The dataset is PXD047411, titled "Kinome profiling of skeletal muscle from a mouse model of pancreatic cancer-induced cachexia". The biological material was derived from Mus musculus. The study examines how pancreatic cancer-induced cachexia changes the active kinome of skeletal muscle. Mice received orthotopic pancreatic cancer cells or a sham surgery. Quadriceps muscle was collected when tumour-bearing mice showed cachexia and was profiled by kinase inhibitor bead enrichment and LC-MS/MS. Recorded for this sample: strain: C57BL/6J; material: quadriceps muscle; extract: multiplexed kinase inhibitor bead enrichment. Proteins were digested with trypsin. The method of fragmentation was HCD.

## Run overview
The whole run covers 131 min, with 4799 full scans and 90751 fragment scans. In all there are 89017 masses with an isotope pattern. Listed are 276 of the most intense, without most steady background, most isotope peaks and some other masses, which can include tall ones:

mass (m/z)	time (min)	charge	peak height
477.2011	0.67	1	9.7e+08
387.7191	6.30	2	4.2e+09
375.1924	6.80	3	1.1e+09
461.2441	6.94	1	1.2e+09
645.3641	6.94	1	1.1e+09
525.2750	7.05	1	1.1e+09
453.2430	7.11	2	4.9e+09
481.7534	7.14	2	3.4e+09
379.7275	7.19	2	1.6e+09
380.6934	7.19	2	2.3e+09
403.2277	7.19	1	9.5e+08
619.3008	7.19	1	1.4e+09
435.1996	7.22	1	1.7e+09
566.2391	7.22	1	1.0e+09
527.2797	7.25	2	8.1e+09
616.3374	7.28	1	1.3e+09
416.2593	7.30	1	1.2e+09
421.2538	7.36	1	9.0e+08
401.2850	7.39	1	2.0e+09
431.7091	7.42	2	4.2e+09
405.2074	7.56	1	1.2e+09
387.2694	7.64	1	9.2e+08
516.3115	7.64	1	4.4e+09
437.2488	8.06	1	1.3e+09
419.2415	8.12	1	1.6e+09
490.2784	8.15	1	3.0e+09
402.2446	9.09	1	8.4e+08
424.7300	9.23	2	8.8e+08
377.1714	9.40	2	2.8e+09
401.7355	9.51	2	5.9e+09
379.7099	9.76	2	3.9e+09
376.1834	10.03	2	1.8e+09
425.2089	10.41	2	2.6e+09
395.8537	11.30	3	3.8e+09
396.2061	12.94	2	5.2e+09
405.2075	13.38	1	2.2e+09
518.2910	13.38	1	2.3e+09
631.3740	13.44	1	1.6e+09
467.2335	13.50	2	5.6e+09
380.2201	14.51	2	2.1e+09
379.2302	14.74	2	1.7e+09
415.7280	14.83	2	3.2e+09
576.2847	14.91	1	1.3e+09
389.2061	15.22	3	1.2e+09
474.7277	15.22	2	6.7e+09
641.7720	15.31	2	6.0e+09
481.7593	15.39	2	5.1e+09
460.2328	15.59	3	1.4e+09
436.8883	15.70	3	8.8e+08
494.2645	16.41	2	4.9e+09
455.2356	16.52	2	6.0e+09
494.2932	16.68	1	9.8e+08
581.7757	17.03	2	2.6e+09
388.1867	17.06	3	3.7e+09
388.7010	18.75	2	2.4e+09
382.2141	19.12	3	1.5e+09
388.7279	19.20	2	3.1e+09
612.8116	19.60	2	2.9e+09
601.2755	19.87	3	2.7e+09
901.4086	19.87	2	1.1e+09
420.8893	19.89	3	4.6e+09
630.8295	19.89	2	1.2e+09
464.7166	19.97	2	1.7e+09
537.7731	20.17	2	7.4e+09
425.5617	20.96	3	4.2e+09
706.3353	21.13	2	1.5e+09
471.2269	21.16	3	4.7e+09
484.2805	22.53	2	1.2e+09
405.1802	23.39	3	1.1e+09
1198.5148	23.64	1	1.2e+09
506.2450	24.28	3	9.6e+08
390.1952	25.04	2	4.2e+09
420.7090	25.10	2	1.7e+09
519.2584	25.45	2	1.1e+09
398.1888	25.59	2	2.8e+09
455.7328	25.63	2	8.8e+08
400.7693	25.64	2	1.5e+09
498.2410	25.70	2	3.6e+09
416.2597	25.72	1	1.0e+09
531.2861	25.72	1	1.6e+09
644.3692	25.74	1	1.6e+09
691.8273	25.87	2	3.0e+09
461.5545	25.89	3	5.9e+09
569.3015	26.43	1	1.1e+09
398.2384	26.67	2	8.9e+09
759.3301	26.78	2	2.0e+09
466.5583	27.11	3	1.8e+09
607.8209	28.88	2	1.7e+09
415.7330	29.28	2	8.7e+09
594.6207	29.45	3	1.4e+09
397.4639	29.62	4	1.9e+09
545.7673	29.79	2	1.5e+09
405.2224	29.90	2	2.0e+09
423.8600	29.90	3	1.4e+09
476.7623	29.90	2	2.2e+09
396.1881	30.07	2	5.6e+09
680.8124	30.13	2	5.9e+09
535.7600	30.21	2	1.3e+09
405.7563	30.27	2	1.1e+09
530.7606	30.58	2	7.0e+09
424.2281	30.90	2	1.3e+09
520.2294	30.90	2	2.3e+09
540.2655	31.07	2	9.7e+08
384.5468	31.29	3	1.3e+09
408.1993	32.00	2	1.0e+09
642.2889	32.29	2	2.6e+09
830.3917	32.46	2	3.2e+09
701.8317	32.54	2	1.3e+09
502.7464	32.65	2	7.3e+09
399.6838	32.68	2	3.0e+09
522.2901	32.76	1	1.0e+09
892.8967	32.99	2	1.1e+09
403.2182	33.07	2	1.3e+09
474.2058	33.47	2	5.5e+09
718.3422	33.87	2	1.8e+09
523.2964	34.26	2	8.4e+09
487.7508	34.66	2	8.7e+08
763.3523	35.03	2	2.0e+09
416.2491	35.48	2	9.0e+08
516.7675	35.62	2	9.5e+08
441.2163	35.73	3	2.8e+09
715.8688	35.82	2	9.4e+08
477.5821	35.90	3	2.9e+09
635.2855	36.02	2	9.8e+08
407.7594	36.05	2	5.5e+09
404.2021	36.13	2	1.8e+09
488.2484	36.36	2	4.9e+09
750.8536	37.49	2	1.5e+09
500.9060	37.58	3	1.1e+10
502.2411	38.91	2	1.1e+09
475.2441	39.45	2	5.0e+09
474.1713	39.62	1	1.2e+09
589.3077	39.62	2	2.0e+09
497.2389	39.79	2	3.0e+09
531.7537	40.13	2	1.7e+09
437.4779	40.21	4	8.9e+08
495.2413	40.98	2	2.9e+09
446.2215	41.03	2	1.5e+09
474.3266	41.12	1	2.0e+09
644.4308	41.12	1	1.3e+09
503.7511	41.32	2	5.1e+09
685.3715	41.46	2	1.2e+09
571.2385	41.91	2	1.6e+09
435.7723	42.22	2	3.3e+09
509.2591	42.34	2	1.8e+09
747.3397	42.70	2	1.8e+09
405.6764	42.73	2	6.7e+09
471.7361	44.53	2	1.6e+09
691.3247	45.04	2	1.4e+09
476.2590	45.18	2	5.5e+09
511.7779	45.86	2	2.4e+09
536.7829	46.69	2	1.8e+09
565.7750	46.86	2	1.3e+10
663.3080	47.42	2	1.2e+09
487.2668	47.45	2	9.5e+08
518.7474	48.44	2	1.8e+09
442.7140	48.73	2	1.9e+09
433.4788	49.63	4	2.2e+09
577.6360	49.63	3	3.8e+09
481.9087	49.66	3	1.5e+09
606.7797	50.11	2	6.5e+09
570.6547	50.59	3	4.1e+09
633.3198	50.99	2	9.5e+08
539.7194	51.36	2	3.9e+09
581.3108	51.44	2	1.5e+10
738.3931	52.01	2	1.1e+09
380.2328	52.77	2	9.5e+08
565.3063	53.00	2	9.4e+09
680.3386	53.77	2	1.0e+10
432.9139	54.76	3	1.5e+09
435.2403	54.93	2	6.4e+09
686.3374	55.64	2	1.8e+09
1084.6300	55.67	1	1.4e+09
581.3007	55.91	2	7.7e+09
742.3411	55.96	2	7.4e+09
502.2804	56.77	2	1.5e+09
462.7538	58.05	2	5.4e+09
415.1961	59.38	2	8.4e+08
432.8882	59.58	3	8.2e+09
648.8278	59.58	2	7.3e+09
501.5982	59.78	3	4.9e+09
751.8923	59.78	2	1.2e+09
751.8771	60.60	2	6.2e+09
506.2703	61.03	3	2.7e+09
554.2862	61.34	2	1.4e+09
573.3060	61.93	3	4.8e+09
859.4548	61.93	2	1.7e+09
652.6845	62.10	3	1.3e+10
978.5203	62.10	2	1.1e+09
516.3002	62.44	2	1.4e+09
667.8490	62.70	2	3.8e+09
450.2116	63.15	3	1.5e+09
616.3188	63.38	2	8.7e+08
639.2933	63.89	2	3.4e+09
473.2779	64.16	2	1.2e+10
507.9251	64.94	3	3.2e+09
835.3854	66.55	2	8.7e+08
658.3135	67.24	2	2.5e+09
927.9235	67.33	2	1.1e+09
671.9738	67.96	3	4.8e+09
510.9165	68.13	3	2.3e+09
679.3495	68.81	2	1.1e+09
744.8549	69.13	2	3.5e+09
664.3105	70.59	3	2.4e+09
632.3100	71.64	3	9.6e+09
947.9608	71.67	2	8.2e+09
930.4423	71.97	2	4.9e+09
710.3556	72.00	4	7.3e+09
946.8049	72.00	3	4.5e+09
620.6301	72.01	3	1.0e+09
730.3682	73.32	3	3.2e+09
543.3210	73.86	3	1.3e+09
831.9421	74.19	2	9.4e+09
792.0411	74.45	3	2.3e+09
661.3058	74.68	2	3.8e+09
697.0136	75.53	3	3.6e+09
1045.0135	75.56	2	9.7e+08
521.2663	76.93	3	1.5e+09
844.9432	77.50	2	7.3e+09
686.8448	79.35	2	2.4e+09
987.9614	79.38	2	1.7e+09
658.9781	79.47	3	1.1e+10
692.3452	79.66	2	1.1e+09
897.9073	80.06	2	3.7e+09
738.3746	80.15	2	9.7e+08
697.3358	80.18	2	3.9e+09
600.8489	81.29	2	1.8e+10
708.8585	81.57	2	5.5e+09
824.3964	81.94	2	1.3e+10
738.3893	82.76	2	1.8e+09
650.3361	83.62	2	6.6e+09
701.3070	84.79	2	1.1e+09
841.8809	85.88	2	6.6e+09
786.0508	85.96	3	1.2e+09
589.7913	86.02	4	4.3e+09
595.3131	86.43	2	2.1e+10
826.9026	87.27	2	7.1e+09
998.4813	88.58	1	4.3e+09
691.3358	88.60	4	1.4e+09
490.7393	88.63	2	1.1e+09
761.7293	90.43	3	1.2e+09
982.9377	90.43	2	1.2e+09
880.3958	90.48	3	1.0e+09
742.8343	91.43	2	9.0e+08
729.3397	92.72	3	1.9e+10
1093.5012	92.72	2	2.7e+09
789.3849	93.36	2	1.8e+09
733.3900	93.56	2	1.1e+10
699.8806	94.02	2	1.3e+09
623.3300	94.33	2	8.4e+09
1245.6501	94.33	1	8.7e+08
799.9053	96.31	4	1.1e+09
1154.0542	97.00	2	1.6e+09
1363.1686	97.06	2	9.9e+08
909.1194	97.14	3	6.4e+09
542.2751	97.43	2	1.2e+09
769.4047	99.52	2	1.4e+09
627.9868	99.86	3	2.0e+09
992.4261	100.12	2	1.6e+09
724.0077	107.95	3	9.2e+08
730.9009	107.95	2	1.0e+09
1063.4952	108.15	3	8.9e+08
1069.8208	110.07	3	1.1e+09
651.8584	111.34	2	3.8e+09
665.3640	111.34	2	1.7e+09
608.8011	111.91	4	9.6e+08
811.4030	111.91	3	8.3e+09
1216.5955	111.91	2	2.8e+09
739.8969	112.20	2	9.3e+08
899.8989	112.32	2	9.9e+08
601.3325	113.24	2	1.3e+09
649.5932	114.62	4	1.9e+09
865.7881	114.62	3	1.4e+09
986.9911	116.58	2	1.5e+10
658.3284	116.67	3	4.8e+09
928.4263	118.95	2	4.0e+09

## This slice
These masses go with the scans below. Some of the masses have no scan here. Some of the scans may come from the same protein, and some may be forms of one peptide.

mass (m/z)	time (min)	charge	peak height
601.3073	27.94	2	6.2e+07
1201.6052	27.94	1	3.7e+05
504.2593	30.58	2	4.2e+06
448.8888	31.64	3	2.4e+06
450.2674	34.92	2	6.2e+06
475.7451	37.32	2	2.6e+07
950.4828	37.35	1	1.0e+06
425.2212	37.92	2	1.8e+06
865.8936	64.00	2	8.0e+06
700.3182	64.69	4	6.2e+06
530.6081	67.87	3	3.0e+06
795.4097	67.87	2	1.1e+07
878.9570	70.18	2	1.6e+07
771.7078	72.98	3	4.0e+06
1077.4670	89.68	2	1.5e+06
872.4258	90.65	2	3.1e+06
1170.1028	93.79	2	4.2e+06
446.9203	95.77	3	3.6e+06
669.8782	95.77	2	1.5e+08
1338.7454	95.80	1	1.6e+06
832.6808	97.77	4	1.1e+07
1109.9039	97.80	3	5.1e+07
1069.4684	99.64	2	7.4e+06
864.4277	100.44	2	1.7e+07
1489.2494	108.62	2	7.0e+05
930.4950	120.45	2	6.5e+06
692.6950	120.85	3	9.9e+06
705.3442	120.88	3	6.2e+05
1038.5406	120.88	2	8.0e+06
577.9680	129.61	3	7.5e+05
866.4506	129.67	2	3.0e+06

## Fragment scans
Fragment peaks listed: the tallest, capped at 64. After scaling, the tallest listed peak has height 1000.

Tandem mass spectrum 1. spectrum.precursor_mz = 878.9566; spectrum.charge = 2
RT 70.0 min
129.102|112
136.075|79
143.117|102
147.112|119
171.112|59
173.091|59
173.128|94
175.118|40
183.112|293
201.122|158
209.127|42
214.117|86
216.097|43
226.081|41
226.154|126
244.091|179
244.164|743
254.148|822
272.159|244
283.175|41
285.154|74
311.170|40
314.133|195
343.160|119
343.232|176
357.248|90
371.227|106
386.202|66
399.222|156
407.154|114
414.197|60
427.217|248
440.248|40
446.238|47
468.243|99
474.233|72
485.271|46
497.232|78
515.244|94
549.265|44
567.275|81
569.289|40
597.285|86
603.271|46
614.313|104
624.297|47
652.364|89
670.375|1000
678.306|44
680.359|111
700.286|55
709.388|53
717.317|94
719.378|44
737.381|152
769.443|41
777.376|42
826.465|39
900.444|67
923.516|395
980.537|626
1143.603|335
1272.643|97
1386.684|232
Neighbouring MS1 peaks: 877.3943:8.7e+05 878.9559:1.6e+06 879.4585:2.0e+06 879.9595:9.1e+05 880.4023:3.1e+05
Candidate: VTAVNEYGPGVPTDIPK, very strong, 99%
Source protein: Titin (Ttn, A2ASS6)
Identified fragments: 129.10 y1-H2O, 136.08 immonium Y, 143.12 int(AV-CO), 147.11 y1, 171.11 int(AV), 173.09 int(TA), 173.13 a2, 183.11 b2-H2O, 201.12 b2, 214.12 int(VN), 216.10 int(NE-CO), 226.08 int(NE-H2O), 226.15 y2-H2O, 244.09 int(NE), 244.16 y2, 254.15 b3-H2O, 272.16 b3, 285.15 int(AVN), 311.17 int(GPGV), 314.13 int(PTD), 343.16 int(VNE), 343.23 a4, 357.25 y3, 371.23 b4, 386.20 int(TAVN), 407.15 int(NEY), 414.20 int(AVNE), 427.22 int(PTDI), 468.24 b5-NH3, 485.27 b5, 567.28 int(PGVPTD), 597.29 b6-NH3, 614.31 b6, 652.36 y6-H2O, 670.38 y6, 769.44 y7, 777.38 b7, 826.47 y8, 923.52 y9, 980.54 y10, 1143.60 y11, 1272.64 y12, 1386.68 y13

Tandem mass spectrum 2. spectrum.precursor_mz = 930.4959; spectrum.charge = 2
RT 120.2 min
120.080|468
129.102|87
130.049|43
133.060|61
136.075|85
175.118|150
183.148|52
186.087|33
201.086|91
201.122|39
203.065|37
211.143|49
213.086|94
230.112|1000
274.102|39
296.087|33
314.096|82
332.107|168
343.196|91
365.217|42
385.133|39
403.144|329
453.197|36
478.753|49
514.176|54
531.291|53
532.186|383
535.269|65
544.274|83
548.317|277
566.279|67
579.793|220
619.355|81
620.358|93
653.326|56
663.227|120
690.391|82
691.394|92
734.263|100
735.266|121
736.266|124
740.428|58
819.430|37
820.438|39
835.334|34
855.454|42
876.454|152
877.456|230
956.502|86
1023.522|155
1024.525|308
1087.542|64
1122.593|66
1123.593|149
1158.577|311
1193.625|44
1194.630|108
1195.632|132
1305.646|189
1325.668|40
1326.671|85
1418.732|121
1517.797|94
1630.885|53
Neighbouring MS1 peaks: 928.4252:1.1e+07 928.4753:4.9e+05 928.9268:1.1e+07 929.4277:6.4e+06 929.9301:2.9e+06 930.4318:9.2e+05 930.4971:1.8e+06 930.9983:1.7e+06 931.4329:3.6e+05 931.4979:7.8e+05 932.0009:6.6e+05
Candidate: KGQVDLVDTMAFLVIPN, very strong, 99%
Source protein: Titin (Ttn, A2ASS6)
Identified fragments: 120.08 immonium F, 133.06 y1, 183.15 int(IP-CO), 186.09 int(GQ), 211.14 int(IP), 213.09 y2-NH3, 230.11 y2, 343.20 y3, 478.75 b9++, 535.27 b10-H2O++, 544.27 b10++, 579.79 b11++, 653.33 b12++, 740.43 b7, 855.45 b8, 956.50 b9, 1087.54 b10, 1158.58 b11, 1305.65 b12, 1418.73 b13, 1517.80 b14, 1630.89 b15

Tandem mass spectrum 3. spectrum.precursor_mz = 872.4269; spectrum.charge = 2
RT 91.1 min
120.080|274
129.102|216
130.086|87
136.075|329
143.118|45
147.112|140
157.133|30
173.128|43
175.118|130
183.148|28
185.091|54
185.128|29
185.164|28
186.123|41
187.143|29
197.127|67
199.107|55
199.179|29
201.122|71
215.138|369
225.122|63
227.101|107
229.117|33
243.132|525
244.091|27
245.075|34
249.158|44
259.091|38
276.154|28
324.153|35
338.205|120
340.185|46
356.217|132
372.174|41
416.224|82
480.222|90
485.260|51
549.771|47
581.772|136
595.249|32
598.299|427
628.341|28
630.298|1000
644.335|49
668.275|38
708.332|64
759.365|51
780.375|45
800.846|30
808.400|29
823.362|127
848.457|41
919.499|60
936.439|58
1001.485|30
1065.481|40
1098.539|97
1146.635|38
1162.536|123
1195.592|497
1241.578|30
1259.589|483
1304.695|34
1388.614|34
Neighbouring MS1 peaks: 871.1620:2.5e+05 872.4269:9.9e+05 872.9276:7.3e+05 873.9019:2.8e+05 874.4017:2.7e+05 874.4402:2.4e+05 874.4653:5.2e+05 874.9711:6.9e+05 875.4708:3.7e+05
Candidate: EILEPPEIDLDASM(+15.99)R, very strong, 99%
Source protein: Titin (Ttn, A2ASS6)
Identified fragments: 175.12 y1, 199.11 int(EP-CO), 201.12 int(ID-CO), 215.14 a2, 225.12 b2-H2O, 227.10 int(EP), 229.12 int(ID), 243.13 b2, 324.15 int(EPP), 338.21 b3-H2O, 340.19 int(LEP), 356.22 b3, 416.22 y4-CH4SO, 480.22 y4, 485.26 b4, 549.77 y10-CH4SO++, 581.77 y10++, 595.25 y5, 598.30 y11-CH4SO++, 630.30 y11++, 644.34 y6-CH4SO, 708.33 y6, 759.37 y7-CH4SO, 808.40 b7, 823.36 y7, 936.44 y8, 1001.49 y9-CH4SO, 1065.48 y9, 1098.54 y10-CH4SO, 1162.54 y10, 1195.59 y11-CH4SO, 1241.58 y11-H2O, 1259.59 y11

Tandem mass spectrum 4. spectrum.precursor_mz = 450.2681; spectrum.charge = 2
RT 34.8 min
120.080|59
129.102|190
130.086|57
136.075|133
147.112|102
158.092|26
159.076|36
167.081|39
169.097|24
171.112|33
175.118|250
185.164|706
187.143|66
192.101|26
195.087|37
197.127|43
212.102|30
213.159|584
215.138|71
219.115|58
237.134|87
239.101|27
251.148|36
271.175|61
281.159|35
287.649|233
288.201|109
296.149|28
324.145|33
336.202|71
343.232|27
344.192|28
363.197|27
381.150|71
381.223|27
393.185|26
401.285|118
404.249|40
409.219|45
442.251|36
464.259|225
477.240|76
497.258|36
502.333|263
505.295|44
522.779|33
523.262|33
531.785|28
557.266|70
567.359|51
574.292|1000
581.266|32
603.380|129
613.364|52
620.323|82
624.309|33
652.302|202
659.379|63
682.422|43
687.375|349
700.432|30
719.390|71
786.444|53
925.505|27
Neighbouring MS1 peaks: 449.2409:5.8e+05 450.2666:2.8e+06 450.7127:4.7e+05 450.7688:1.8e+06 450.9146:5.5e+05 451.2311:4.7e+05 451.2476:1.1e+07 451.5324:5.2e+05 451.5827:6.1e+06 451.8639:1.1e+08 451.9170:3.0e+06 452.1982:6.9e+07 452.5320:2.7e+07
Candidate: LVIPNSTR, very strong, 99%
Source protein: Titin (Ttn, A2ASS6)
Identified fragments: 158.09 y1-NH3, 175.12 y1, 185.16 a2, 212.10 int(PN), 213.16 b2, 287.65 y5++, 344.19 y6++, 363.20 y3, 477.24 y4, 557.27 y5-NH3, 574.29 y5, 687.38 y6, 786.44 y7

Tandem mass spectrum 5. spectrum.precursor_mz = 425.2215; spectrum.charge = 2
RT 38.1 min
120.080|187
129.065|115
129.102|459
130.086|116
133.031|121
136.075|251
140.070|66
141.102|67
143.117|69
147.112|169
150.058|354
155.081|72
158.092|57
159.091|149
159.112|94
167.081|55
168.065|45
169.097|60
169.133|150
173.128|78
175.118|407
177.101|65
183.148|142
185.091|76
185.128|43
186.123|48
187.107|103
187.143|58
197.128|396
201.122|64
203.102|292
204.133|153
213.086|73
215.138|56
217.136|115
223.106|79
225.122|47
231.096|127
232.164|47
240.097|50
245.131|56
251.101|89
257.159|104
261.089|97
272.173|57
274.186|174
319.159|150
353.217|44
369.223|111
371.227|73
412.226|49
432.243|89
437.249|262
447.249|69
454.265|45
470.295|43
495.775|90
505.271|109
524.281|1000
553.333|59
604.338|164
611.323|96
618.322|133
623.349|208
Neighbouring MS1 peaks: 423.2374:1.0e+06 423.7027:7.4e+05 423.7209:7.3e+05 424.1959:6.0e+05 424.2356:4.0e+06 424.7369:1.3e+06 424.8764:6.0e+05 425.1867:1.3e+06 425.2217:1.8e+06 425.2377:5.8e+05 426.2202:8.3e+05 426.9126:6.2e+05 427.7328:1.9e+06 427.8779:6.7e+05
Candidate: KLEVTEM, very weak, 30%
Source protein: Titin (Ttn, A2ASS6), if the peptide is right
Identified fragments: 150.06 y1, 261.09 y2-H2O, 353.22 b3-H2O, 371.23 b3, 470.30 b4, 553.33 b5-H2O

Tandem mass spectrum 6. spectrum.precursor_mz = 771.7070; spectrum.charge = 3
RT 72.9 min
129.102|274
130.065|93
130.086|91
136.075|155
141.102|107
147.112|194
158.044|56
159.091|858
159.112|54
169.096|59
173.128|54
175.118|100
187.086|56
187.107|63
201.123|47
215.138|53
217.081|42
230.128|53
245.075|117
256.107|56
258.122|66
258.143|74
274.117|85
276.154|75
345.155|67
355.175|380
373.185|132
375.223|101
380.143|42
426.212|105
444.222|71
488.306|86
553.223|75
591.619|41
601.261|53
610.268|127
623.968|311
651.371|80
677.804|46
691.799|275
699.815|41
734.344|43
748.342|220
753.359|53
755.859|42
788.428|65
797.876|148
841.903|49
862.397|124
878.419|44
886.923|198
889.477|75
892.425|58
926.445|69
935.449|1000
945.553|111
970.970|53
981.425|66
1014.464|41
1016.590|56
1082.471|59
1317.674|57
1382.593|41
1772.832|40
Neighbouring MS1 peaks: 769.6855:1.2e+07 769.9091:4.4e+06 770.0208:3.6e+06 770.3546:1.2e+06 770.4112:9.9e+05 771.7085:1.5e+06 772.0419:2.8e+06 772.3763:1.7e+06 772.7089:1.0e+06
Candidate: VSWAPPENDGGSQVTHYIVEK, very strong, 99%
Source protein: Titin (Ttn, A2ASS6)
Identified fragments: 129.10 y1-H2O, 130.09 y1-NH3, 136.08 immonium Y, 147.11 y1, 159.09 immonium W, 159.11 a2, 169.10 b2-H2O, 173.13 int(VT-CO), 187.11 b2, 201.12 int(VT), 230.13 int(WA-CO), 256.11 int(SW-H2O), 258.12 int(WA), 258.14 y2-H2O, 274.12 int(SW), 276.15 y2, 345.16 int(SWA), 355.18 b3-H2O, 373.19 b3, 375.22 y3, 426.21 b4-H2O, 444.22 b4, 488.31 y4, 553.22 int(PPEND), 651.37 y5, 788.43 y6, 886.92 y16++, 889.48 y7, 926.45 y17-H2O++, 935.45 y17++, 970.97 y18++, 1317.67 y12, 1772.83 y16

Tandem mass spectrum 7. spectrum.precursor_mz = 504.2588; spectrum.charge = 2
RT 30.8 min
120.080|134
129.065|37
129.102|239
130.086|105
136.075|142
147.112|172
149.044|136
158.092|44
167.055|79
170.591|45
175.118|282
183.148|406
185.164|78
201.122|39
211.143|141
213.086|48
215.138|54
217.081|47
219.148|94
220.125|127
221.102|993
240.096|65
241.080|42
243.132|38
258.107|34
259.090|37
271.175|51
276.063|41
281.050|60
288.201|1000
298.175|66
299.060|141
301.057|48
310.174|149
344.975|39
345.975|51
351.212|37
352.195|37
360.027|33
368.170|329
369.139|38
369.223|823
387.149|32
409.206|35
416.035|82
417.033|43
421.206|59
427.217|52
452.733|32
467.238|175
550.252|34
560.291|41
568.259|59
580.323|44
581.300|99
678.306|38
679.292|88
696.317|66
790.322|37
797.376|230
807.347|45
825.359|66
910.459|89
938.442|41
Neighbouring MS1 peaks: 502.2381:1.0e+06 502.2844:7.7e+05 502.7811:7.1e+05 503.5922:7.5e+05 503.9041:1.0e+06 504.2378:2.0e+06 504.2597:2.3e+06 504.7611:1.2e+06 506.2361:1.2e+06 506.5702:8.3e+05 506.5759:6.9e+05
Candidate: PLSEPDPPR, very strong, 99%
Source protein: Titin (Ttn, A2ASS6)
Identified fragments: 158.09 y1-NH3, 175.12 y1, 183.15 a2, 211.14 b2, 298.18 b3, 351.21 y3-H2O, 352.20 y3-NH3, 369.22 y3, 409.21 b4-H2O, 427.22 b4, 581.30 y5, 797.38 y7, 910.46 y8

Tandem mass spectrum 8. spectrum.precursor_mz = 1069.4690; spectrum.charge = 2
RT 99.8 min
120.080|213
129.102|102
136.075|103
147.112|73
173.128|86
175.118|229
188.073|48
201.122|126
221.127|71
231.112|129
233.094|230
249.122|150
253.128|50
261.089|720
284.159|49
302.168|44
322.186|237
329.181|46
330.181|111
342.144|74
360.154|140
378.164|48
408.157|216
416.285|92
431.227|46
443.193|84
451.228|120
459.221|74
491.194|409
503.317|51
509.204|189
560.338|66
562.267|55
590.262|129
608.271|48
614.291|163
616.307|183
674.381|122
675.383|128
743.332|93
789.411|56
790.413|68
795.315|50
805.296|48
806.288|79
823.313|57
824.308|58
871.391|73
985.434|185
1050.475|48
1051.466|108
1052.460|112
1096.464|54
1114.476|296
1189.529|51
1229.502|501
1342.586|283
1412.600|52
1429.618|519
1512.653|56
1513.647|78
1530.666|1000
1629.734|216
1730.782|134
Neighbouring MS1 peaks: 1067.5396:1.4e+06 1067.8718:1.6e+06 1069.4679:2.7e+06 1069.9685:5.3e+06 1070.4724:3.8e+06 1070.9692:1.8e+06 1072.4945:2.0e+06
Candidate: MEFTVTSLDENQEYEFR, very strong, 99%
Source protein: Titin (Ttn, A2ASS6)
Identified fragments: 120.08 immonium F, 136.08 immonium Y, 173.13 int(TV-CO), 175.12 y1, 201.12 int(TV), 221.13 int(FT-CO), 231.11 int(FT-H2O), 233.09 a2, 249.12 int(FT), 261.09 b2, 284.16 int(TVT-H2O), 302.17 int(TVT), 322.19 y2, 360.15 int(EFT-H2O), 378.16 int(EFT), 408.16 b3, 451.23 y3, 491.19 b4-H2O, 509.20 b4, 590.26 b5-H2O, 608.27 b5, 614.29 y4, 743.33 y5, 871.39 y6, 985.43 y7, 1096.46 y8-H2O, 1114.48 y8, 1229.50 y9, 1342.59 y10, 1412.60 y11-NH3, 1429.62 y11, 1512.65 y12-H2O, 1513.65 y12-NH3, 1530.67 y12, 1629.73 y13, 1730.78 y14

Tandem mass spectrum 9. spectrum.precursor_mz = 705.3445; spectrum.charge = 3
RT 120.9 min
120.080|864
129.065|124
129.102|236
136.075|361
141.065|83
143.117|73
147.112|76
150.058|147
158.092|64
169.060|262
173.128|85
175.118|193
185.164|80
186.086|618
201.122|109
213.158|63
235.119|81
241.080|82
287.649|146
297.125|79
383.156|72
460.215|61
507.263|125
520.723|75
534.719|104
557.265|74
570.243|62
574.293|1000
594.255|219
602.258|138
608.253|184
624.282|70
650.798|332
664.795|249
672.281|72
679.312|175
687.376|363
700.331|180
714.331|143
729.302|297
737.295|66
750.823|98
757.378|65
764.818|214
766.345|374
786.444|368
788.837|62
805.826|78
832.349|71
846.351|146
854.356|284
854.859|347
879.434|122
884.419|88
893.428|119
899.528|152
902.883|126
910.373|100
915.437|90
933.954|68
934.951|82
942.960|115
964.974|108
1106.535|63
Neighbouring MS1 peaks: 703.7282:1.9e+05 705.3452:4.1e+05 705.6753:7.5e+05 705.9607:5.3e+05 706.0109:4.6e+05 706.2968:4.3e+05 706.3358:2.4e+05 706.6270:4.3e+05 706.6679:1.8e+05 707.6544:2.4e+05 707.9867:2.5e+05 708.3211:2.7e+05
Candidate: GQVDLVDTMAFLVIPNSTR, carrying a calcium ion in place of two protons (+37.947 Da) at an undetermined site, weak, 40%
Source protein: Titin (Ttn, A2ASS6), if the peptide is right
Identified fragments: 120.08 immonium F, 158.09 a2, 169.06 b2-NH3, 175.12 y1, 186.09 b2, 287.65 y5++, 383.16 b4-NH3, 460.22 y4-NH3, 557.27 y5-NH3, 574.29 y5, 687.38 y6, 786.44 y7, 899.53 y8, 915.44 y16++, 964.97 y17++

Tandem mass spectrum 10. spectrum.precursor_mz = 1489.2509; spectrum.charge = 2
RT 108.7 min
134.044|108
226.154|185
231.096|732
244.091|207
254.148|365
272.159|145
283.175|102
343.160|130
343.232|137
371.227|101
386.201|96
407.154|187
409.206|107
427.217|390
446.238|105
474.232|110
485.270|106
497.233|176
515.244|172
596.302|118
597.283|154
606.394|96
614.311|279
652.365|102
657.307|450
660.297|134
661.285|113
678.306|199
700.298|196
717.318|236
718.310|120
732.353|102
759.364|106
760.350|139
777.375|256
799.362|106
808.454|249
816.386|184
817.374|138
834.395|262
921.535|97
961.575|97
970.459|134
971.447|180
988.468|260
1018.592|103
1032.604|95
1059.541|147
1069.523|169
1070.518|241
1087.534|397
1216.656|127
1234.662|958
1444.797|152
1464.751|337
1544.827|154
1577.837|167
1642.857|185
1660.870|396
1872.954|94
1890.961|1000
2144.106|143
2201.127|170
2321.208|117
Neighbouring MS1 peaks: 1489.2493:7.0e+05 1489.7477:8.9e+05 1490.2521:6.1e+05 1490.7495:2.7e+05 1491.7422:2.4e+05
Relative to scan 1, the neutral mass is about 1220.59 Da heavier. Recurring here: scan 1's b3, b4, b5, b6 and b7. Moved by the same mass: that scan's y2 to 1464.75 (y14 here), y3 to 1577.84 (y15 here), y6 to 1890.96 (y18 here), y9 to 2144.11 (y21 here), y10 to 2201.13 (y22 here).
Candidate: VTAVNEYGPGVPTDIPKPVLASDPLSEPD, strong, 90%
Source protein: Titin (Ttn, A2ASS6)
Identified fragments: 134.04 y1, 226.15 int(PK), 231.10 y2, 244.09 int(NE), 254.15 b3-H2O, 272.16 b3, 343.16 int(VNE), 343.23 a4, 371.23 b4, 386.20 int(TAVN), 407.15 int(NEY), 427.22 int(PTDI), 485.27 b5, 596.30 b6-H2O, 597.28 b6-NH3, 606.39 int(PKPVLA), 614.31 b6, 652.37 int(PTDIPK), 657.31 y6, 759.36 b7-H2O, 760.35 b7-NH3, 777.38 b7, 816.39 b8-H2O, 817.37 b8-NH3, 834.40 b8, 970.46 b10-H2O, 971.45 b10-NH3, 988.47 b10, 1059.54 a11, 1069.52 b11-H2O, 1070.52 b11-NH3, 1087.53 b11, 1464.75 y14, 1577.84 y15, 1872.95 y18-H2O, 1890.96 y18, 2144.11 y21, 2201.13 y22, 2321.21 b23

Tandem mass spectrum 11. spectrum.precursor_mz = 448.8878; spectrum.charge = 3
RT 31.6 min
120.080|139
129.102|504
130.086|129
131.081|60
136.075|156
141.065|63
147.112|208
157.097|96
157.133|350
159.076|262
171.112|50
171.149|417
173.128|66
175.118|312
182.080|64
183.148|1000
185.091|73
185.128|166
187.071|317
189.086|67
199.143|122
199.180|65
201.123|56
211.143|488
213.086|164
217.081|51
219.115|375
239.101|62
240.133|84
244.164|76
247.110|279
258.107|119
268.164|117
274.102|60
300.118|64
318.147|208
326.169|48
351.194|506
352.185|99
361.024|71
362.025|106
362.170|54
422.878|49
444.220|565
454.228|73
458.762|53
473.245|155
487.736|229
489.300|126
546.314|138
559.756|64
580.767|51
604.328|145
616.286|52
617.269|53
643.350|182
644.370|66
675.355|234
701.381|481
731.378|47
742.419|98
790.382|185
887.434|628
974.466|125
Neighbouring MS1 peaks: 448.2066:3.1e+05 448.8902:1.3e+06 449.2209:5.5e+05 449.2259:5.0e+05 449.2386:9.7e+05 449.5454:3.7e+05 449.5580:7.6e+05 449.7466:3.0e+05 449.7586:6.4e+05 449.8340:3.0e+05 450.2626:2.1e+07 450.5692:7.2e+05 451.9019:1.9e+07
Candidate: IADASPDEGWKR, very strong, 99%
Source protein: Titin (Ttn, A2ASS6)
Identified fragments: 157.13 a2, 175.12 y1, 185.13 b2, 258.11 int(ADA), 274.10 int(DAS), 300.12 int(SPD), 444.22 y7++, 487.74 y8++, 546.31 y4, 580.77 y10++, 616.29 y11++, 675.36 y5, 790.38 y6, 887.43 y7, 974.47 y8

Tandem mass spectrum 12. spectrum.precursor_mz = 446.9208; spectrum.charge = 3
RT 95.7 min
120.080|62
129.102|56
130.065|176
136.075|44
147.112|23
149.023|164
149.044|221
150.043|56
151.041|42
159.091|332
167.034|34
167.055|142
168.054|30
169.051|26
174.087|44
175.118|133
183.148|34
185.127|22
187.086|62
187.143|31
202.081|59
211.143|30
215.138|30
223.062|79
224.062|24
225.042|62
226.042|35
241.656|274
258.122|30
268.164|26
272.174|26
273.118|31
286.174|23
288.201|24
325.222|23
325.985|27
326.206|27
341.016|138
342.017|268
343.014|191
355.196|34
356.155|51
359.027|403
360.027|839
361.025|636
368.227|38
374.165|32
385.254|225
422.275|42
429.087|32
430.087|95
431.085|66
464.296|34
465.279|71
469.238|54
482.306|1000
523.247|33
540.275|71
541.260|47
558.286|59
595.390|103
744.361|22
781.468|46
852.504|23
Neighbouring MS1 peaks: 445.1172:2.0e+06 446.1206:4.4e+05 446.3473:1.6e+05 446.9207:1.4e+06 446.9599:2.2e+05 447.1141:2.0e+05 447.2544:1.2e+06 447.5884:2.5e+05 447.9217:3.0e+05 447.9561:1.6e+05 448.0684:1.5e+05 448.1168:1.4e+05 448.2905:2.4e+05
Candidate: NSATLAWLPPLR, very strong, 99%
Source protein: Titin (Ttn, A2ASS6)
Identified fragments: 159.09 immonium W, 174.09 a2, 175.12 y1, 202.08 b2, 241.66 y4++, 268.16 int(ATL-H2O), 273.12 b3, 286.17 int(ATL), 288.20 y2, 356.16 b4-H2O, 368.23 y3-NH3, 374.17 b4, 385.25 y3, 464.30 y4-H2O, 465.28 y4-NH3, 469.24 b5-H2O, 482.31 y4, 540.28 b6-H2O, 541.26 b6-NH3, 558.29 b6, 595.39 y5, 744.36 b7, 781.47 y6, 852.50 y7

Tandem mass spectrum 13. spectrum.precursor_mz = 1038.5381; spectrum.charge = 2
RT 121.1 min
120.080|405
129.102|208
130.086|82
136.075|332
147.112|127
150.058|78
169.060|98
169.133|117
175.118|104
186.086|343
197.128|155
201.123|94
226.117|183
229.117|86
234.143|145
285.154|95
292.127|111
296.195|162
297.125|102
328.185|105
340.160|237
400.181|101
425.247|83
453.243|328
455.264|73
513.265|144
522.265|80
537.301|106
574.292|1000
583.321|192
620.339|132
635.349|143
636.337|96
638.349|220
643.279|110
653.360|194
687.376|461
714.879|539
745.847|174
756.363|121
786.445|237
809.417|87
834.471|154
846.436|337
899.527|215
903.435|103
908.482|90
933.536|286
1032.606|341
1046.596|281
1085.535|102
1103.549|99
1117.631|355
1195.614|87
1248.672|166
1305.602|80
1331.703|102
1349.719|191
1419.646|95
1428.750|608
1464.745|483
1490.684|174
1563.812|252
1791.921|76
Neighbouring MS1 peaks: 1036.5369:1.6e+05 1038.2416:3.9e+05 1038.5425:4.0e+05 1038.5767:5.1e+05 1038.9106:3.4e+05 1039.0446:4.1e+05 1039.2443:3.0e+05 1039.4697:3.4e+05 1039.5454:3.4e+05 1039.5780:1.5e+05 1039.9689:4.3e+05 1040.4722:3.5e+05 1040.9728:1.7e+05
Relative to scan 4, the neutral mass is about 1176.54 Da heavier. The peaks in common include that scan's y1, y5, y6 and y7.
Candidate: GQVDLVDTMAFLVIPNSTR, very strong, 99%
Source protein: Titin (Ttn, A2ASS6)
Identified fragments: 120.08 immonium F, 169.06 b2-NH3, 175.12 y1, 186.09 b2, 201.12 int(DL-CO), 229.12 int(DL), 285.15 b3, 328.19 int(VDL), 400.18 b4, 513.27 b5, 574.29 y5, 687.38 y6, 786.45 y7, 899.53 y8, 1046.60 y9, 1117.63 y10, 1248.67 y11, 1331.70 y12-H2O, 1349.72 y12, 1464.75 y13, 1563.81 y14, 1791.92 y16

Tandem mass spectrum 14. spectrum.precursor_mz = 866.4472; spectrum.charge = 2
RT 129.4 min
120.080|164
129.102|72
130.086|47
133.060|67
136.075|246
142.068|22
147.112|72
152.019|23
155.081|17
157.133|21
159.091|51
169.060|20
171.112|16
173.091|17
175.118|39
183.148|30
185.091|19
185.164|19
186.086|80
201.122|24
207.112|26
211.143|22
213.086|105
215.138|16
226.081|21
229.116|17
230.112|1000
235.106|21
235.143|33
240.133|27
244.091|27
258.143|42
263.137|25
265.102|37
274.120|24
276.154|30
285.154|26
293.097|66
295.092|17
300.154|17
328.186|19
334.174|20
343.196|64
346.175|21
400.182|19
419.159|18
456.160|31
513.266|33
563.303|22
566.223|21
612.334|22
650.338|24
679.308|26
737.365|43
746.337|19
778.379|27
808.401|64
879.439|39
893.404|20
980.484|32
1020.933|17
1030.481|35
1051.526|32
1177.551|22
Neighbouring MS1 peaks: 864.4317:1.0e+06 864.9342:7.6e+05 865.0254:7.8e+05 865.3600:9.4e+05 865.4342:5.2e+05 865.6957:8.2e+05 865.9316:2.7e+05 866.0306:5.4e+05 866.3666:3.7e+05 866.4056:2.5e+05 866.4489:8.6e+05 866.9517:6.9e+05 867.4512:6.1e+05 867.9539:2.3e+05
Compared with scan 2, the neutral mass is about 128.10 Da lighter. The peaks in common include that scan's y1, y2 and y3. Shifted by that mass: that scan's b7 to 612.33 (b6 here), b11 to 1030.48 (b10 here), b12 to 1177.55 (b11 here).
Candidate: GQVDLVDTMAFLVIPN, very strong, 99%
Source protein: Titin (Ttn, A2ASS6)
Identified fragments: 120.08 immonium F, 133.06 y1, 169.06 b2-NH3, 183.15 int(IP-CO), 186.09 b2, 201.12 int(DL-CO), 211.14 int(IP), 213.09 y2-NH3, 229.12 int(DL), 230.11 y2, 285.15 b3, 328.19 int(VDL), 343.20 y3, 400.18 b4, 419.16 int(DTMA), 513.27 b5, 612.33 b6, 1030.48 b10, 1177.55 b11

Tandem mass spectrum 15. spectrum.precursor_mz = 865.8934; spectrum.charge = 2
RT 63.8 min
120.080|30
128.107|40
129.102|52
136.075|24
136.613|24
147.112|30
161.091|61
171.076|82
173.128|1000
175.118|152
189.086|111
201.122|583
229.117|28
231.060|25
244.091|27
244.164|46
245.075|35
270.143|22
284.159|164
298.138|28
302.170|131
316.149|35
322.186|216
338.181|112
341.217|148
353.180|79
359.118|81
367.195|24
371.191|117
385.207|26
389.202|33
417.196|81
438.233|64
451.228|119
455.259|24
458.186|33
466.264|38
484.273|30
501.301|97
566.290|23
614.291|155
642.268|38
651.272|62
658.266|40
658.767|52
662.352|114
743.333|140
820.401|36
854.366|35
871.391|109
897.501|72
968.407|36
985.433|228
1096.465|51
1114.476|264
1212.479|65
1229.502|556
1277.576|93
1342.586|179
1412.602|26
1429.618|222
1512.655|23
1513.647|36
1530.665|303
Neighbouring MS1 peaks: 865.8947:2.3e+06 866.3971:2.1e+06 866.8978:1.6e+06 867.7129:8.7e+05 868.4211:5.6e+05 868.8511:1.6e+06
Compared with scan 8, this peptide measures about 407.15 Da lighter. The peaks in common include scan 8's y5, y6, y7, y8, y9, y10, y11 and y12. Shifted by that mass: scan 8's b5 to 201.12 (b2 here).
Candidate: TVTSLDENQEYEFR, very strong, 99%
Source protein: Titin (Ttn, A2ASS6)
Identified fragments: 120.08 immonium F, 136.08 immonium Y, 161.09 int(TS-CO), 171.08 int(TS-H2O), 173.13 a2, 175.12 y1, 189.09 int(TS), 201.12 b2, 229.12 int(LD), 244.09 int(EN), 245.08 int(DE), 284.16 b3-H2O, 298.14 int(SLD-H2O), 302.17 b3, 316.15 int(SLD), 322.19 y2, 359.12 int(DEN), 371.19 b4-H2O, 389.20 b4, 417.20 int(TSLD), 451.23 y3, 484.27 b5-H2O, 614.29 y4, 743.33 y5, 854.37 y6-NH3, 871.39 y6, 968.41 y7-NH3, 985.43 y7, 1096.47 y8-H2O, 1114.48 y8, 1212.48 y9-NH3, 1229.50 y9, 1342.59 y10, 1412.60 y11-NH3, 1429.62 y11, 1512.66 y12-H2O, 1513.65 y12-NH3, 1530.67 y12

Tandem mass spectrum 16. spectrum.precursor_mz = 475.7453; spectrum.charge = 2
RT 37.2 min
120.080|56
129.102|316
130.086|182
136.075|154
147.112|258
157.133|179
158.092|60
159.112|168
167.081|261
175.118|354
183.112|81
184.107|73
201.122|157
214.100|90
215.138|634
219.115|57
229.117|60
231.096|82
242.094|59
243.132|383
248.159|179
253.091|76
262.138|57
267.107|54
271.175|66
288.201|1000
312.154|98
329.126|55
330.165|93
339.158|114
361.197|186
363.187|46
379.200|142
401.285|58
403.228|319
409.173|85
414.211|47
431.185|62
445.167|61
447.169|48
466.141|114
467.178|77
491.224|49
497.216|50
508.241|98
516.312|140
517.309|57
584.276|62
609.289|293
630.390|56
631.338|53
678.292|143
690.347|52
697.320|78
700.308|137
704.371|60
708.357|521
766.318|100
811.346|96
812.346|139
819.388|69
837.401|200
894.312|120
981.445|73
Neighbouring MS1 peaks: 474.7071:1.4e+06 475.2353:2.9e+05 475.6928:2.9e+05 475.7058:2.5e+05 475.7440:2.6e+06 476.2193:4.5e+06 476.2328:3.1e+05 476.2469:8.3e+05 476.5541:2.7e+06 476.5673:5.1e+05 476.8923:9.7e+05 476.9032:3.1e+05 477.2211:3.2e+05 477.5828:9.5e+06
Candidate: LEVTEMTK, very strong, 99%
Source protein: Titin (Ttn, A2ASS6)
Identified fragments: 129.10 y1-H2O, 130.09 y1-NH3, 147.11 y1, 215.14 a2, 243.13 b2, 248.16 y2, 312.15 int(EVT-H2O), 330.17 int(EVT), 379.20 y3, 508.24 y4, 609.29 y5, 690.35 y6-H2O, 708.36 y6, 819.39 y7-H2O, 837.40 y7

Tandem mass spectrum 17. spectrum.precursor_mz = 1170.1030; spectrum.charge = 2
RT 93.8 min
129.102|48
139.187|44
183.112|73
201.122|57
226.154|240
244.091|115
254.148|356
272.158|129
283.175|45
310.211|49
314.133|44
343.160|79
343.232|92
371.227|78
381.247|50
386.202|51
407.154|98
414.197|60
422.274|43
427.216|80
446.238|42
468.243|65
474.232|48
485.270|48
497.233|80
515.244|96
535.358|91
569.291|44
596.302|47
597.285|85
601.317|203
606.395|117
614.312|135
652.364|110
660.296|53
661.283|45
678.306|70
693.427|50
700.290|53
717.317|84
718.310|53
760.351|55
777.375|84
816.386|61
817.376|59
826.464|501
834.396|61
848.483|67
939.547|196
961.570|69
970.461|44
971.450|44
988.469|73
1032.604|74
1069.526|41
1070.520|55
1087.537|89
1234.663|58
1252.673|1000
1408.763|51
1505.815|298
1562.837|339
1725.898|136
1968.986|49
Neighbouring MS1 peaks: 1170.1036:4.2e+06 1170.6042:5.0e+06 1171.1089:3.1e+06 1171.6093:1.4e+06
Compared with scan 1, the neutral mass is about 582.29 Da heavier. Recurring here: scan 1's b2, b3, b4, b5, b6 and b7. Shifted by that mass: scan 1's y2 to 826.46 (y8 here), y3 to 939.55 (y9 here), y6 to 1252.67 (y12 here), y8 to 1408.76 (y14 here), y9 to 1505.82 (y15 here).
Candidate: VTAVNEYGPGVPTDIPKPVLASD, very strong, 99%
Source protein: Titin (Ttn, A2ASS6)
Identified fragments: 183.11 b2-H2O, 201.12 b2, 226.15 int(PK), 244.09 int(NE), 254.15 b3-H2O, 272.16 b3, 310.21 int(PVL), 314.13 int(PTD), 343.16 int(VNE), 343.23 a4, 371.23 b4, 381.25 int(PVLA), 386.20 int(TAVN), 407.15 int(NEY), 414.20 int(AVNE), 422.27 int(PKPV), 427.22 int(PTDI), 468.24 b5-NH3, 485.27 b5, 535.36 int(PKPVL), 596.30 b6-H2O, 597.29 b6-NH3, 601.32 y6, 606.40 int(PKPVLA), 614.31 b6, 652.36 int(PTDIPK), 760.35 b7-NH3, 777.38 b7, 816.39 b8-H2O, 817.38 b8-NH3, 826.46 y8, 834.40 b8, 939.55 y9, 970.46 b10-H2O, 971.45 b10-NH3, 988.47 b10, 1069.53 b11-H2O, 1070.52 b11-NH3, 1087.54 b11, 1234.66 y12-H2O, 1252.67 y12, 1408.76 y14, 1505.82 y15, 1562.84 y16, 1725.90 y17, 1968.99 y19

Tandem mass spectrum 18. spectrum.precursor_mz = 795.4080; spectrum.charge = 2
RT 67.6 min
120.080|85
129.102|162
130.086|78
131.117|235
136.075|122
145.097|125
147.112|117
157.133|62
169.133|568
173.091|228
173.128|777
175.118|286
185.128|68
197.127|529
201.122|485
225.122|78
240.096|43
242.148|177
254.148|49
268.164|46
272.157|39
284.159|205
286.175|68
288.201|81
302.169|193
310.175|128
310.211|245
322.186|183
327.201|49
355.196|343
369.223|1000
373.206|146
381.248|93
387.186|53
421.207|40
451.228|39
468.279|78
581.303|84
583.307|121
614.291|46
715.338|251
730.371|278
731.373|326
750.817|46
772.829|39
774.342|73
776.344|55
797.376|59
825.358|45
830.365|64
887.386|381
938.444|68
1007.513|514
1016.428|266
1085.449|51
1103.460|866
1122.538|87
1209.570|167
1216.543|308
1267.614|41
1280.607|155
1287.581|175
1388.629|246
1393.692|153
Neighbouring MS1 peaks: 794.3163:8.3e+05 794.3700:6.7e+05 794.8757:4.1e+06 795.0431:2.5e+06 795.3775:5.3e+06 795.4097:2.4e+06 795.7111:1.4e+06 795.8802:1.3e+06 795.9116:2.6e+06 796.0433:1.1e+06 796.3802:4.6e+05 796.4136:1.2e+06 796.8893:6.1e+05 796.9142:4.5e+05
Relative to scan 7, this peptide measures about 582.30 Da heavier. The peaks in common include that scan's y1, y3, y5 and y7.
Candidate: PVLASDPLSEPDPPR, very strong, 99%
Source protein: Titin (Ttn, A2ASS6)
Identified fragments: 169.13 a2, 175.12 y1, 197.13 b2, 254.15 int(LAS-H2O), 272.16 int(LAS), 310.21 b3, 369.22 y3, 381.25 b4, 387.19 int(LASD), 468.28 b5, 581.30 y5, 583.31 b6, 797.38 y7, 1007.51 y9, 1122.54 y10, 1209.57 y11, 1280.61 y12, 1393.69 y13

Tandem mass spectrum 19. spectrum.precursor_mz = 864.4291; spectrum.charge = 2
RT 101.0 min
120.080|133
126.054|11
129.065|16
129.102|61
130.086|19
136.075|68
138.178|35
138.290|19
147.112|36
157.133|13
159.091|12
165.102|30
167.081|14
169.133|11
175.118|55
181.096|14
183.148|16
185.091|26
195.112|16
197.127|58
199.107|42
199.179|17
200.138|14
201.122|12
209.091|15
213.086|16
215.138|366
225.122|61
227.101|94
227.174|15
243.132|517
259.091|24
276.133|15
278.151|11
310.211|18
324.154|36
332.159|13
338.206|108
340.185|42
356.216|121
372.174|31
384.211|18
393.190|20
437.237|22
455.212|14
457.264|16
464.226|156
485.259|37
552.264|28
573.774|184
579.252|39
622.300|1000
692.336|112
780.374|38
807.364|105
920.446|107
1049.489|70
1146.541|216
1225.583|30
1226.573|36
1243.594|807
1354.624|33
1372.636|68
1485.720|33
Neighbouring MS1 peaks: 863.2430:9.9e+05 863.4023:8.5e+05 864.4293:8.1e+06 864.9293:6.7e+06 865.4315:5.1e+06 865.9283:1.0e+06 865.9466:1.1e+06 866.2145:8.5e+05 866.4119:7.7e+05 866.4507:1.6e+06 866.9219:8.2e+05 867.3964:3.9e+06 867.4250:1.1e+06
Against scan 3, this peptide measures about 16.00 Da lighter. Recurring here: that scan's b2, b3, b4 and y1. Moved by the same mass: scan 3's y4 to 464.23, y5 to 579.25, y6 to 692.34, y7 to 807.36, y8 to 920.45.
Candidate: EILEPPEIDLDASMR, very strong, 99%
Source protein: Titin (Ttn, A2ASS6)
Identified fragments: 175.12 y1, 195.11 int(PP), 199.11 int(EP-CO), 199.18 int(IL-CO), 209.09 int(EP-H2O), 215.14 a2, 225.12 b2-H2O, 227.10 int(EP), 227.17 int(IL), 243.13 b2, 324.15 int(EPP), 338.21 b3-H2O, 340.19 int(LEP), 356.22 b3, 393.19 y3, 437.24 int(LEPP), 455.21 int(PEID), 457.26 a4, 464.23 y4, 485.26 b4, 552.26 int(PPEID), 573.77 y10++, 579.25 y5, 622.30 y11++, 692.34 y6, 807.36 y7, 920.45 y8, 1049.49 y9, 1146.54 y10, 1225.58 y11-H2O, 1226.57 y11-NH3, 1243.59 y11, 1354.62 y12-H2O, 1372.64 y12, 1485.72 y13

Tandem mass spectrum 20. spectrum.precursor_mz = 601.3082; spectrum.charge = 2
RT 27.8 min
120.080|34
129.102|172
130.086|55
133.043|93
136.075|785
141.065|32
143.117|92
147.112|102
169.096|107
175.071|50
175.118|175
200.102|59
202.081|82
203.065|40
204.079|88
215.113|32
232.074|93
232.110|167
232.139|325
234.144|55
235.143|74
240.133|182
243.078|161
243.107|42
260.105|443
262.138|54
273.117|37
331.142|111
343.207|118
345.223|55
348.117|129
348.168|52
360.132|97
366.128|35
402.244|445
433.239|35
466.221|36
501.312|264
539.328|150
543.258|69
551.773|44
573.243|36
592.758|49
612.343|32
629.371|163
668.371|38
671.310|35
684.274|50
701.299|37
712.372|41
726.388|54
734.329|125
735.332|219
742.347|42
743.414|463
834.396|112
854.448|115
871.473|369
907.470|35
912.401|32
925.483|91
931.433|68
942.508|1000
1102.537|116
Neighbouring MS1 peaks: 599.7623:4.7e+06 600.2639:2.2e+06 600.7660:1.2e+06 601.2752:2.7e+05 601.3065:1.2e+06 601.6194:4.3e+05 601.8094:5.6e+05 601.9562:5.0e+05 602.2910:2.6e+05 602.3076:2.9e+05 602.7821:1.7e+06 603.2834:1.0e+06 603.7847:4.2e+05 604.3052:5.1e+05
Candidate: VC(+57.02)AQNQVGIGR, very strong, 99%
Source protein: Titin (Ttn, A2ASS6)
Identified fragments: 133.04 immonium C(cam), 175.12 y1, 200.10 int(AQ), 204.08 int(C(+57.02)A-CO), 215.11 y2-NH3, 232.07 int(C(+57.02)A), 232.11 a2, 232.14 y2, 243.11 int(QN), 260.11 b2, 331.14 b3, 345.22 y3, 360.13 int(C(+57.02)AQ), 402.24 y4, 501.31 y5, 543.26 y10-NH3++, 551.77 y10++, 573.24 b5, 612.34 y6-NH3, 629.37 y6, 684.27 b6-NH3, 701.30 b6, 726.39 y7-NH3, 743.41 y7, 854.45 y8-NH3, 871.47 y8, 925.48 y9-NH3, 942.51 y9, 1102.54 y10

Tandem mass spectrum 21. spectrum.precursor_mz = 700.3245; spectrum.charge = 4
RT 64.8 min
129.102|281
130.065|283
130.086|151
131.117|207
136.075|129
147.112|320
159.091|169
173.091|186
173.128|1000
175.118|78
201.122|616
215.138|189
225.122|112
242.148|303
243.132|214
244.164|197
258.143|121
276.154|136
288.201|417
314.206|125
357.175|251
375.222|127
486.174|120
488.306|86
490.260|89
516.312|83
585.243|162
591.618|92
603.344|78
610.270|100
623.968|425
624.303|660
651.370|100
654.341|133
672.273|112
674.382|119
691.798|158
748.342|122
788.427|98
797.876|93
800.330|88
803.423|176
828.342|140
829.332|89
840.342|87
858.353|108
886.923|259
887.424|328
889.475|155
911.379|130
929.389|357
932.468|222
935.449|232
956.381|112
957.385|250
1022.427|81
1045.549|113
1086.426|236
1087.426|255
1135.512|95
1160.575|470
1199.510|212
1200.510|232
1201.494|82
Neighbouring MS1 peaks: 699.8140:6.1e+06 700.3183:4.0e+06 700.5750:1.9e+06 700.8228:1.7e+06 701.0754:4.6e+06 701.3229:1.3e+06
Compared with scan 6, the neutral mass is about 485.17 Da heavier. The peaks in common include that scan's y2, y3, y4, y5, y6, y7, y16++ and y17++. Moved by the same mass: scan 6's b2 to 672.27 (b6 here), b3 to 858.35 (b7 here), b4 to 929.39 (b8 here).
Candidate: TSC(+57.02)HVSWAPPENDGGSQVTHYIVEK, very strong, 99%
Source protein: Titin (Ttn, A2ASS6)
Identified fragments: 129.10 y1-H2O, 130.09 y1-NH3, 136.08 immonium Y, 147.11 y1, 159.09 immonium W, 258.14 y2-H2O, 276.15 y2, 375.22 y3, 486.17 b4, 488.31 y4, 585.24 b5, 591.62 y16+++, 623.97 y17+++, 624.30 y17+++ 13C, 651.37 y5, 672.27 b6, 788.43 y6, 840.34 b7-H2O, 858.35 b7, 886.92 y16++, 887.42 y16++ 13C, 889.48 y7, 911.38 b8-H2O, 929.39 b8, 935.45 y17++

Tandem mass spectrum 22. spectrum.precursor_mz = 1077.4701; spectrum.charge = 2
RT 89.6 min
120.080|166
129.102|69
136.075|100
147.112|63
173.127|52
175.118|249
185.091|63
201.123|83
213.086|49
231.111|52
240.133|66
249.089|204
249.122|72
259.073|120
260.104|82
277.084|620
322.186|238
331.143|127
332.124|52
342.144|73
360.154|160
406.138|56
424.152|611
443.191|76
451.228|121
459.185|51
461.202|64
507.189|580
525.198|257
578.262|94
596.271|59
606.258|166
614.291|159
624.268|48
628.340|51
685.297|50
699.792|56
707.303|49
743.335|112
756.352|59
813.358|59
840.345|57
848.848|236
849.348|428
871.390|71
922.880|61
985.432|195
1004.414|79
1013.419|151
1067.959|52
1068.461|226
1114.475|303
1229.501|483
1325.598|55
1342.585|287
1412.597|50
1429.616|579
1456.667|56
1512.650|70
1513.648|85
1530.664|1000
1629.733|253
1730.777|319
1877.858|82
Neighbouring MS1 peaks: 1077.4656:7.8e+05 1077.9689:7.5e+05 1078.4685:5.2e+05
Compared with scan 8, the neutral mass is about 16.00 Da heavier. The peaks in common include scan 8's y7, y8, y9, y10, y11, y12, y13 and y14. Moved by the same mass: scan 8's b2 to 277.08, b3 to 424.15, b4 to 525.20, b5 to 624.27.
Candidate: M(+15.99)EFTVTSLDENQEYEFR, very strong, 99%
Source protein: Titin (Ttn, A2ASS6)
Identified fragments: 120.08 immonium F, 136.08 immonium Y, 173.13 int(TV-CO), 175.12 y1, 201.12 int(TV), 213.09 b2-CH4SO, 231.11 int(FT-H2O), 249.09 a2, 249.12 int(FT), 259.07 b2-H2O, 277.08 b2, 322.19 y2, 360.15 b3-CH4SO, 406.14 b3-H2O, 424.15 b3, 451.23 y3, 461.20 b4-CH4SO, 507.19 b4-H2O, 525.20 b4, 596.27 a5, 606.26 b5-H2O, 614.29 y4, 624.27 b5, 707.30 b6-H2O, 743.34 y5, 871.39 y6, 985.43 y7, 1068.46 precursor-H2O++, 1114.48 y8, 1229.50 y9, 1342.59 y10, 1412.60 y11-NH3, 1429.62 y11, 1512.65 y12-H2O, 1513.65 y12-NH3, 1530.66 y12, 1629.73 y13, 1730.78 y14, 1877.86 y15

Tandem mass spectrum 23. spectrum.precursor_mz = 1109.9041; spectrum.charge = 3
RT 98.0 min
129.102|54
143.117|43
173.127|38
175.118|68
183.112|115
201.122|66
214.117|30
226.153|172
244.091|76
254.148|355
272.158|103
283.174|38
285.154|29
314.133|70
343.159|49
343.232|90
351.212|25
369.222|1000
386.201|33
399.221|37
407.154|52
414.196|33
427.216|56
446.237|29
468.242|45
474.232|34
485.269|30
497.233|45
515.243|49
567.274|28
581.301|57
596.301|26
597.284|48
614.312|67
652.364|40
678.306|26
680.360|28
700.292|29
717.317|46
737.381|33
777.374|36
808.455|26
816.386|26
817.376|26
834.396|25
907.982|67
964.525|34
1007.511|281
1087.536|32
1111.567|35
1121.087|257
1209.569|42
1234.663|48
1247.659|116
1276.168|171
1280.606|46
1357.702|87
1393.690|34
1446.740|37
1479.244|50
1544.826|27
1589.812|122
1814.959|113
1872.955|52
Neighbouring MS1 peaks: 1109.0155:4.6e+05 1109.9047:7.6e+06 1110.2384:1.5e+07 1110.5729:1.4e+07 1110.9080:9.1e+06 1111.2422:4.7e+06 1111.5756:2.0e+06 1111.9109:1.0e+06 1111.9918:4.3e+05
Relative to scan 10, this peptide measures about 350.20 Da heavier. Shared peaks include that scan's b3, b5, b6, b7, b8 and b11. Moved by the same mass: scan 10's y2 to 581.30 (y5 here), y6 to 1007.51 (y9 here), y14 to 1814.96 (y17 here).
Candidate: VTAVNEYGPGVPTDIPKPVLASDPLSEPDPPR, very strong, 99%
Source protein: Titin (Ttn, A2ASS6)
Identified fragments: 173.13 a2, 175.12 y1, 183.11 b2-H2O, 201.12 b2, 214.12 int(VN), 226.15 int(PK), 244.09 int(NE), 254.15 b3-H2O, 272.16 b3, 285.15 int(AVN), 314.13 int(PTD), 343.16 int(VNE), 351.21 y3-H2O, 369.22 y3, 386.20 int(TAVN), 407.15 int(NEY), 414.20 int(AVNE), 427.22 int(PTDI), 468.24 b5-NH3, 485.27 b5, 567.27 int(PGVPTD), 581.30 y5, 596.30 b6-H2O, 597.28 b6-NH3, 614.31 b6, 652.36 int(PTDIPK), 777.37 b7, 816.39 b8-H2O, 817.38 b8-NH3, 834.40 b8, 907.98 y17++, 964.53 y18++, 1007.51 y9, 1087.54 b11, 1121.09 y21++, 1209.57 y11, 1247.66 y24++, 1276.17 y25++, 1280.61 y12, 1357.70 y26++, 1393.69 y13, 1479.24 y28++, 1589.81 y15, 1814.96 y17

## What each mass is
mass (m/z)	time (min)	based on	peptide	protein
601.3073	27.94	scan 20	VC(+57.02)AQNQVGIGR	Ttn
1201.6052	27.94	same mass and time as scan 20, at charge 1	VC(+57.02)AQNQVGIGR	Ttn
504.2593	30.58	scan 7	PLSEPDPPR	Ttn
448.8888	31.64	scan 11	IADASPDEGWKR	Ttn
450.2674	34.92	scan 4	LVIPNSTR	Ttn
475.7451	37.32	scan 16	LEVTEMTK	Ttn
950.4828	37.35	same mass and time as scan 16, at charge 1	LEVTEMTK	Ttn
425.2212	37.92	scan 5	KLEVTEM (only a guess)	Ttn, if the peptide is right
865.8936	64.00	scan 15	TVTSLDENQEYEFR	Ttn
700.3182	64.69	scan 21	TSC(+57.02)HVSWAPPENDGGSQVTHYIVEK	Ttn
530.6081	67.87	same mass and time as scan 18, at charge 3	PVLASDPLSEPDPPR	Ttn
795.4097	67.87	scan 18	PVLASDPLSEPDPPR	Ttn
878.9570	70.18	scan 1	VTAVNEYGPGVPTDIPK	Ttn
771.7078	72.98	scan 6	VSWAPPENDGGSQVTHYIVEK	Ttn
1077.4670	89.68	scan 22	M(+15.99)EFTVTSLDENQEYEFR	Ttn
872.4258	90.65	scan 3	EILEPPEIDLDASM(+15.99)R	Ttn
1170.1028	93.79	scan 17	VTAVNEYGPGVPTDIPKPVLASD	Ttn
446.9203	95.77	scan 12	NSATLAWLPPLR	Ttn
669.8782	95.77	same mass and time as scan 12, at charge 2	NSATLAWLPPLR	Ttn
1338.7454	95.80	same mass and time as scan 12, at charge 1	NSATLAWLPPLR	Ttn
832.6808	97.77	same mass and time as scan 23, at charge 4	VTAVNEYGPGVPTDIPKPVLASDPLSEPDPPR	Ttn
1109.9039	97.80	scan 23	VTAVNEYGPGVPTDIPKPVLASDPLSEPDPPR	Ttn
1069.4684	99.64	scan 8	MEFTVTSLDENQEYEFR	Ttn
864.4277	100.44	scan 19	EILEPPEIDLDASMR	Ttn
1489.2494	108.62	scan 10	VTAVNEYGPGVPTDIPKPVLASDPLSEPD	Ttn
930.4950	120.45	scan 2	KGQVDLVDTMAFLVIPN	Ttn
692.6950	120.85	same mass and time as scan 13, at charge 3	GQVDLVDTMAFLVIPNSTR	Ttn
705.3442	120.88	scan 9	GQVDLVDTMAFLVIPNSTR with a calcium ion in place of two protons (+37.947 Da); the site is not settled (only a guess)	Ttn, if the peptide is right
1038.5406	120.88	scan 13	GQVDLVDTMAFLVIPNSTR	Ttn
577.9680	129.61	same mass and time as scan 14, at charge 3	GQVDLVDTMAFLVIPN	Ttn
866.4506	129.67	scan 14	GQVDLVDTMAFLVIPN	Ttn

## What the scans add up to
- Scans 1, 2, 3, 4, 6, 7, 8, 10, 11, 12, 13, 14, 15, 16, 17, 18, 19, 20, 21, 22 and 23: 19 peptides of Titin (Ttn, A2ASS6). These scans cover residues 20328-20339, 20349-20376, 20388-20402, 20440-20459, 20502-20526, 20561-20592 and 20594-20613 of its 35213 residues. Scans 5 and 9 may belong here too.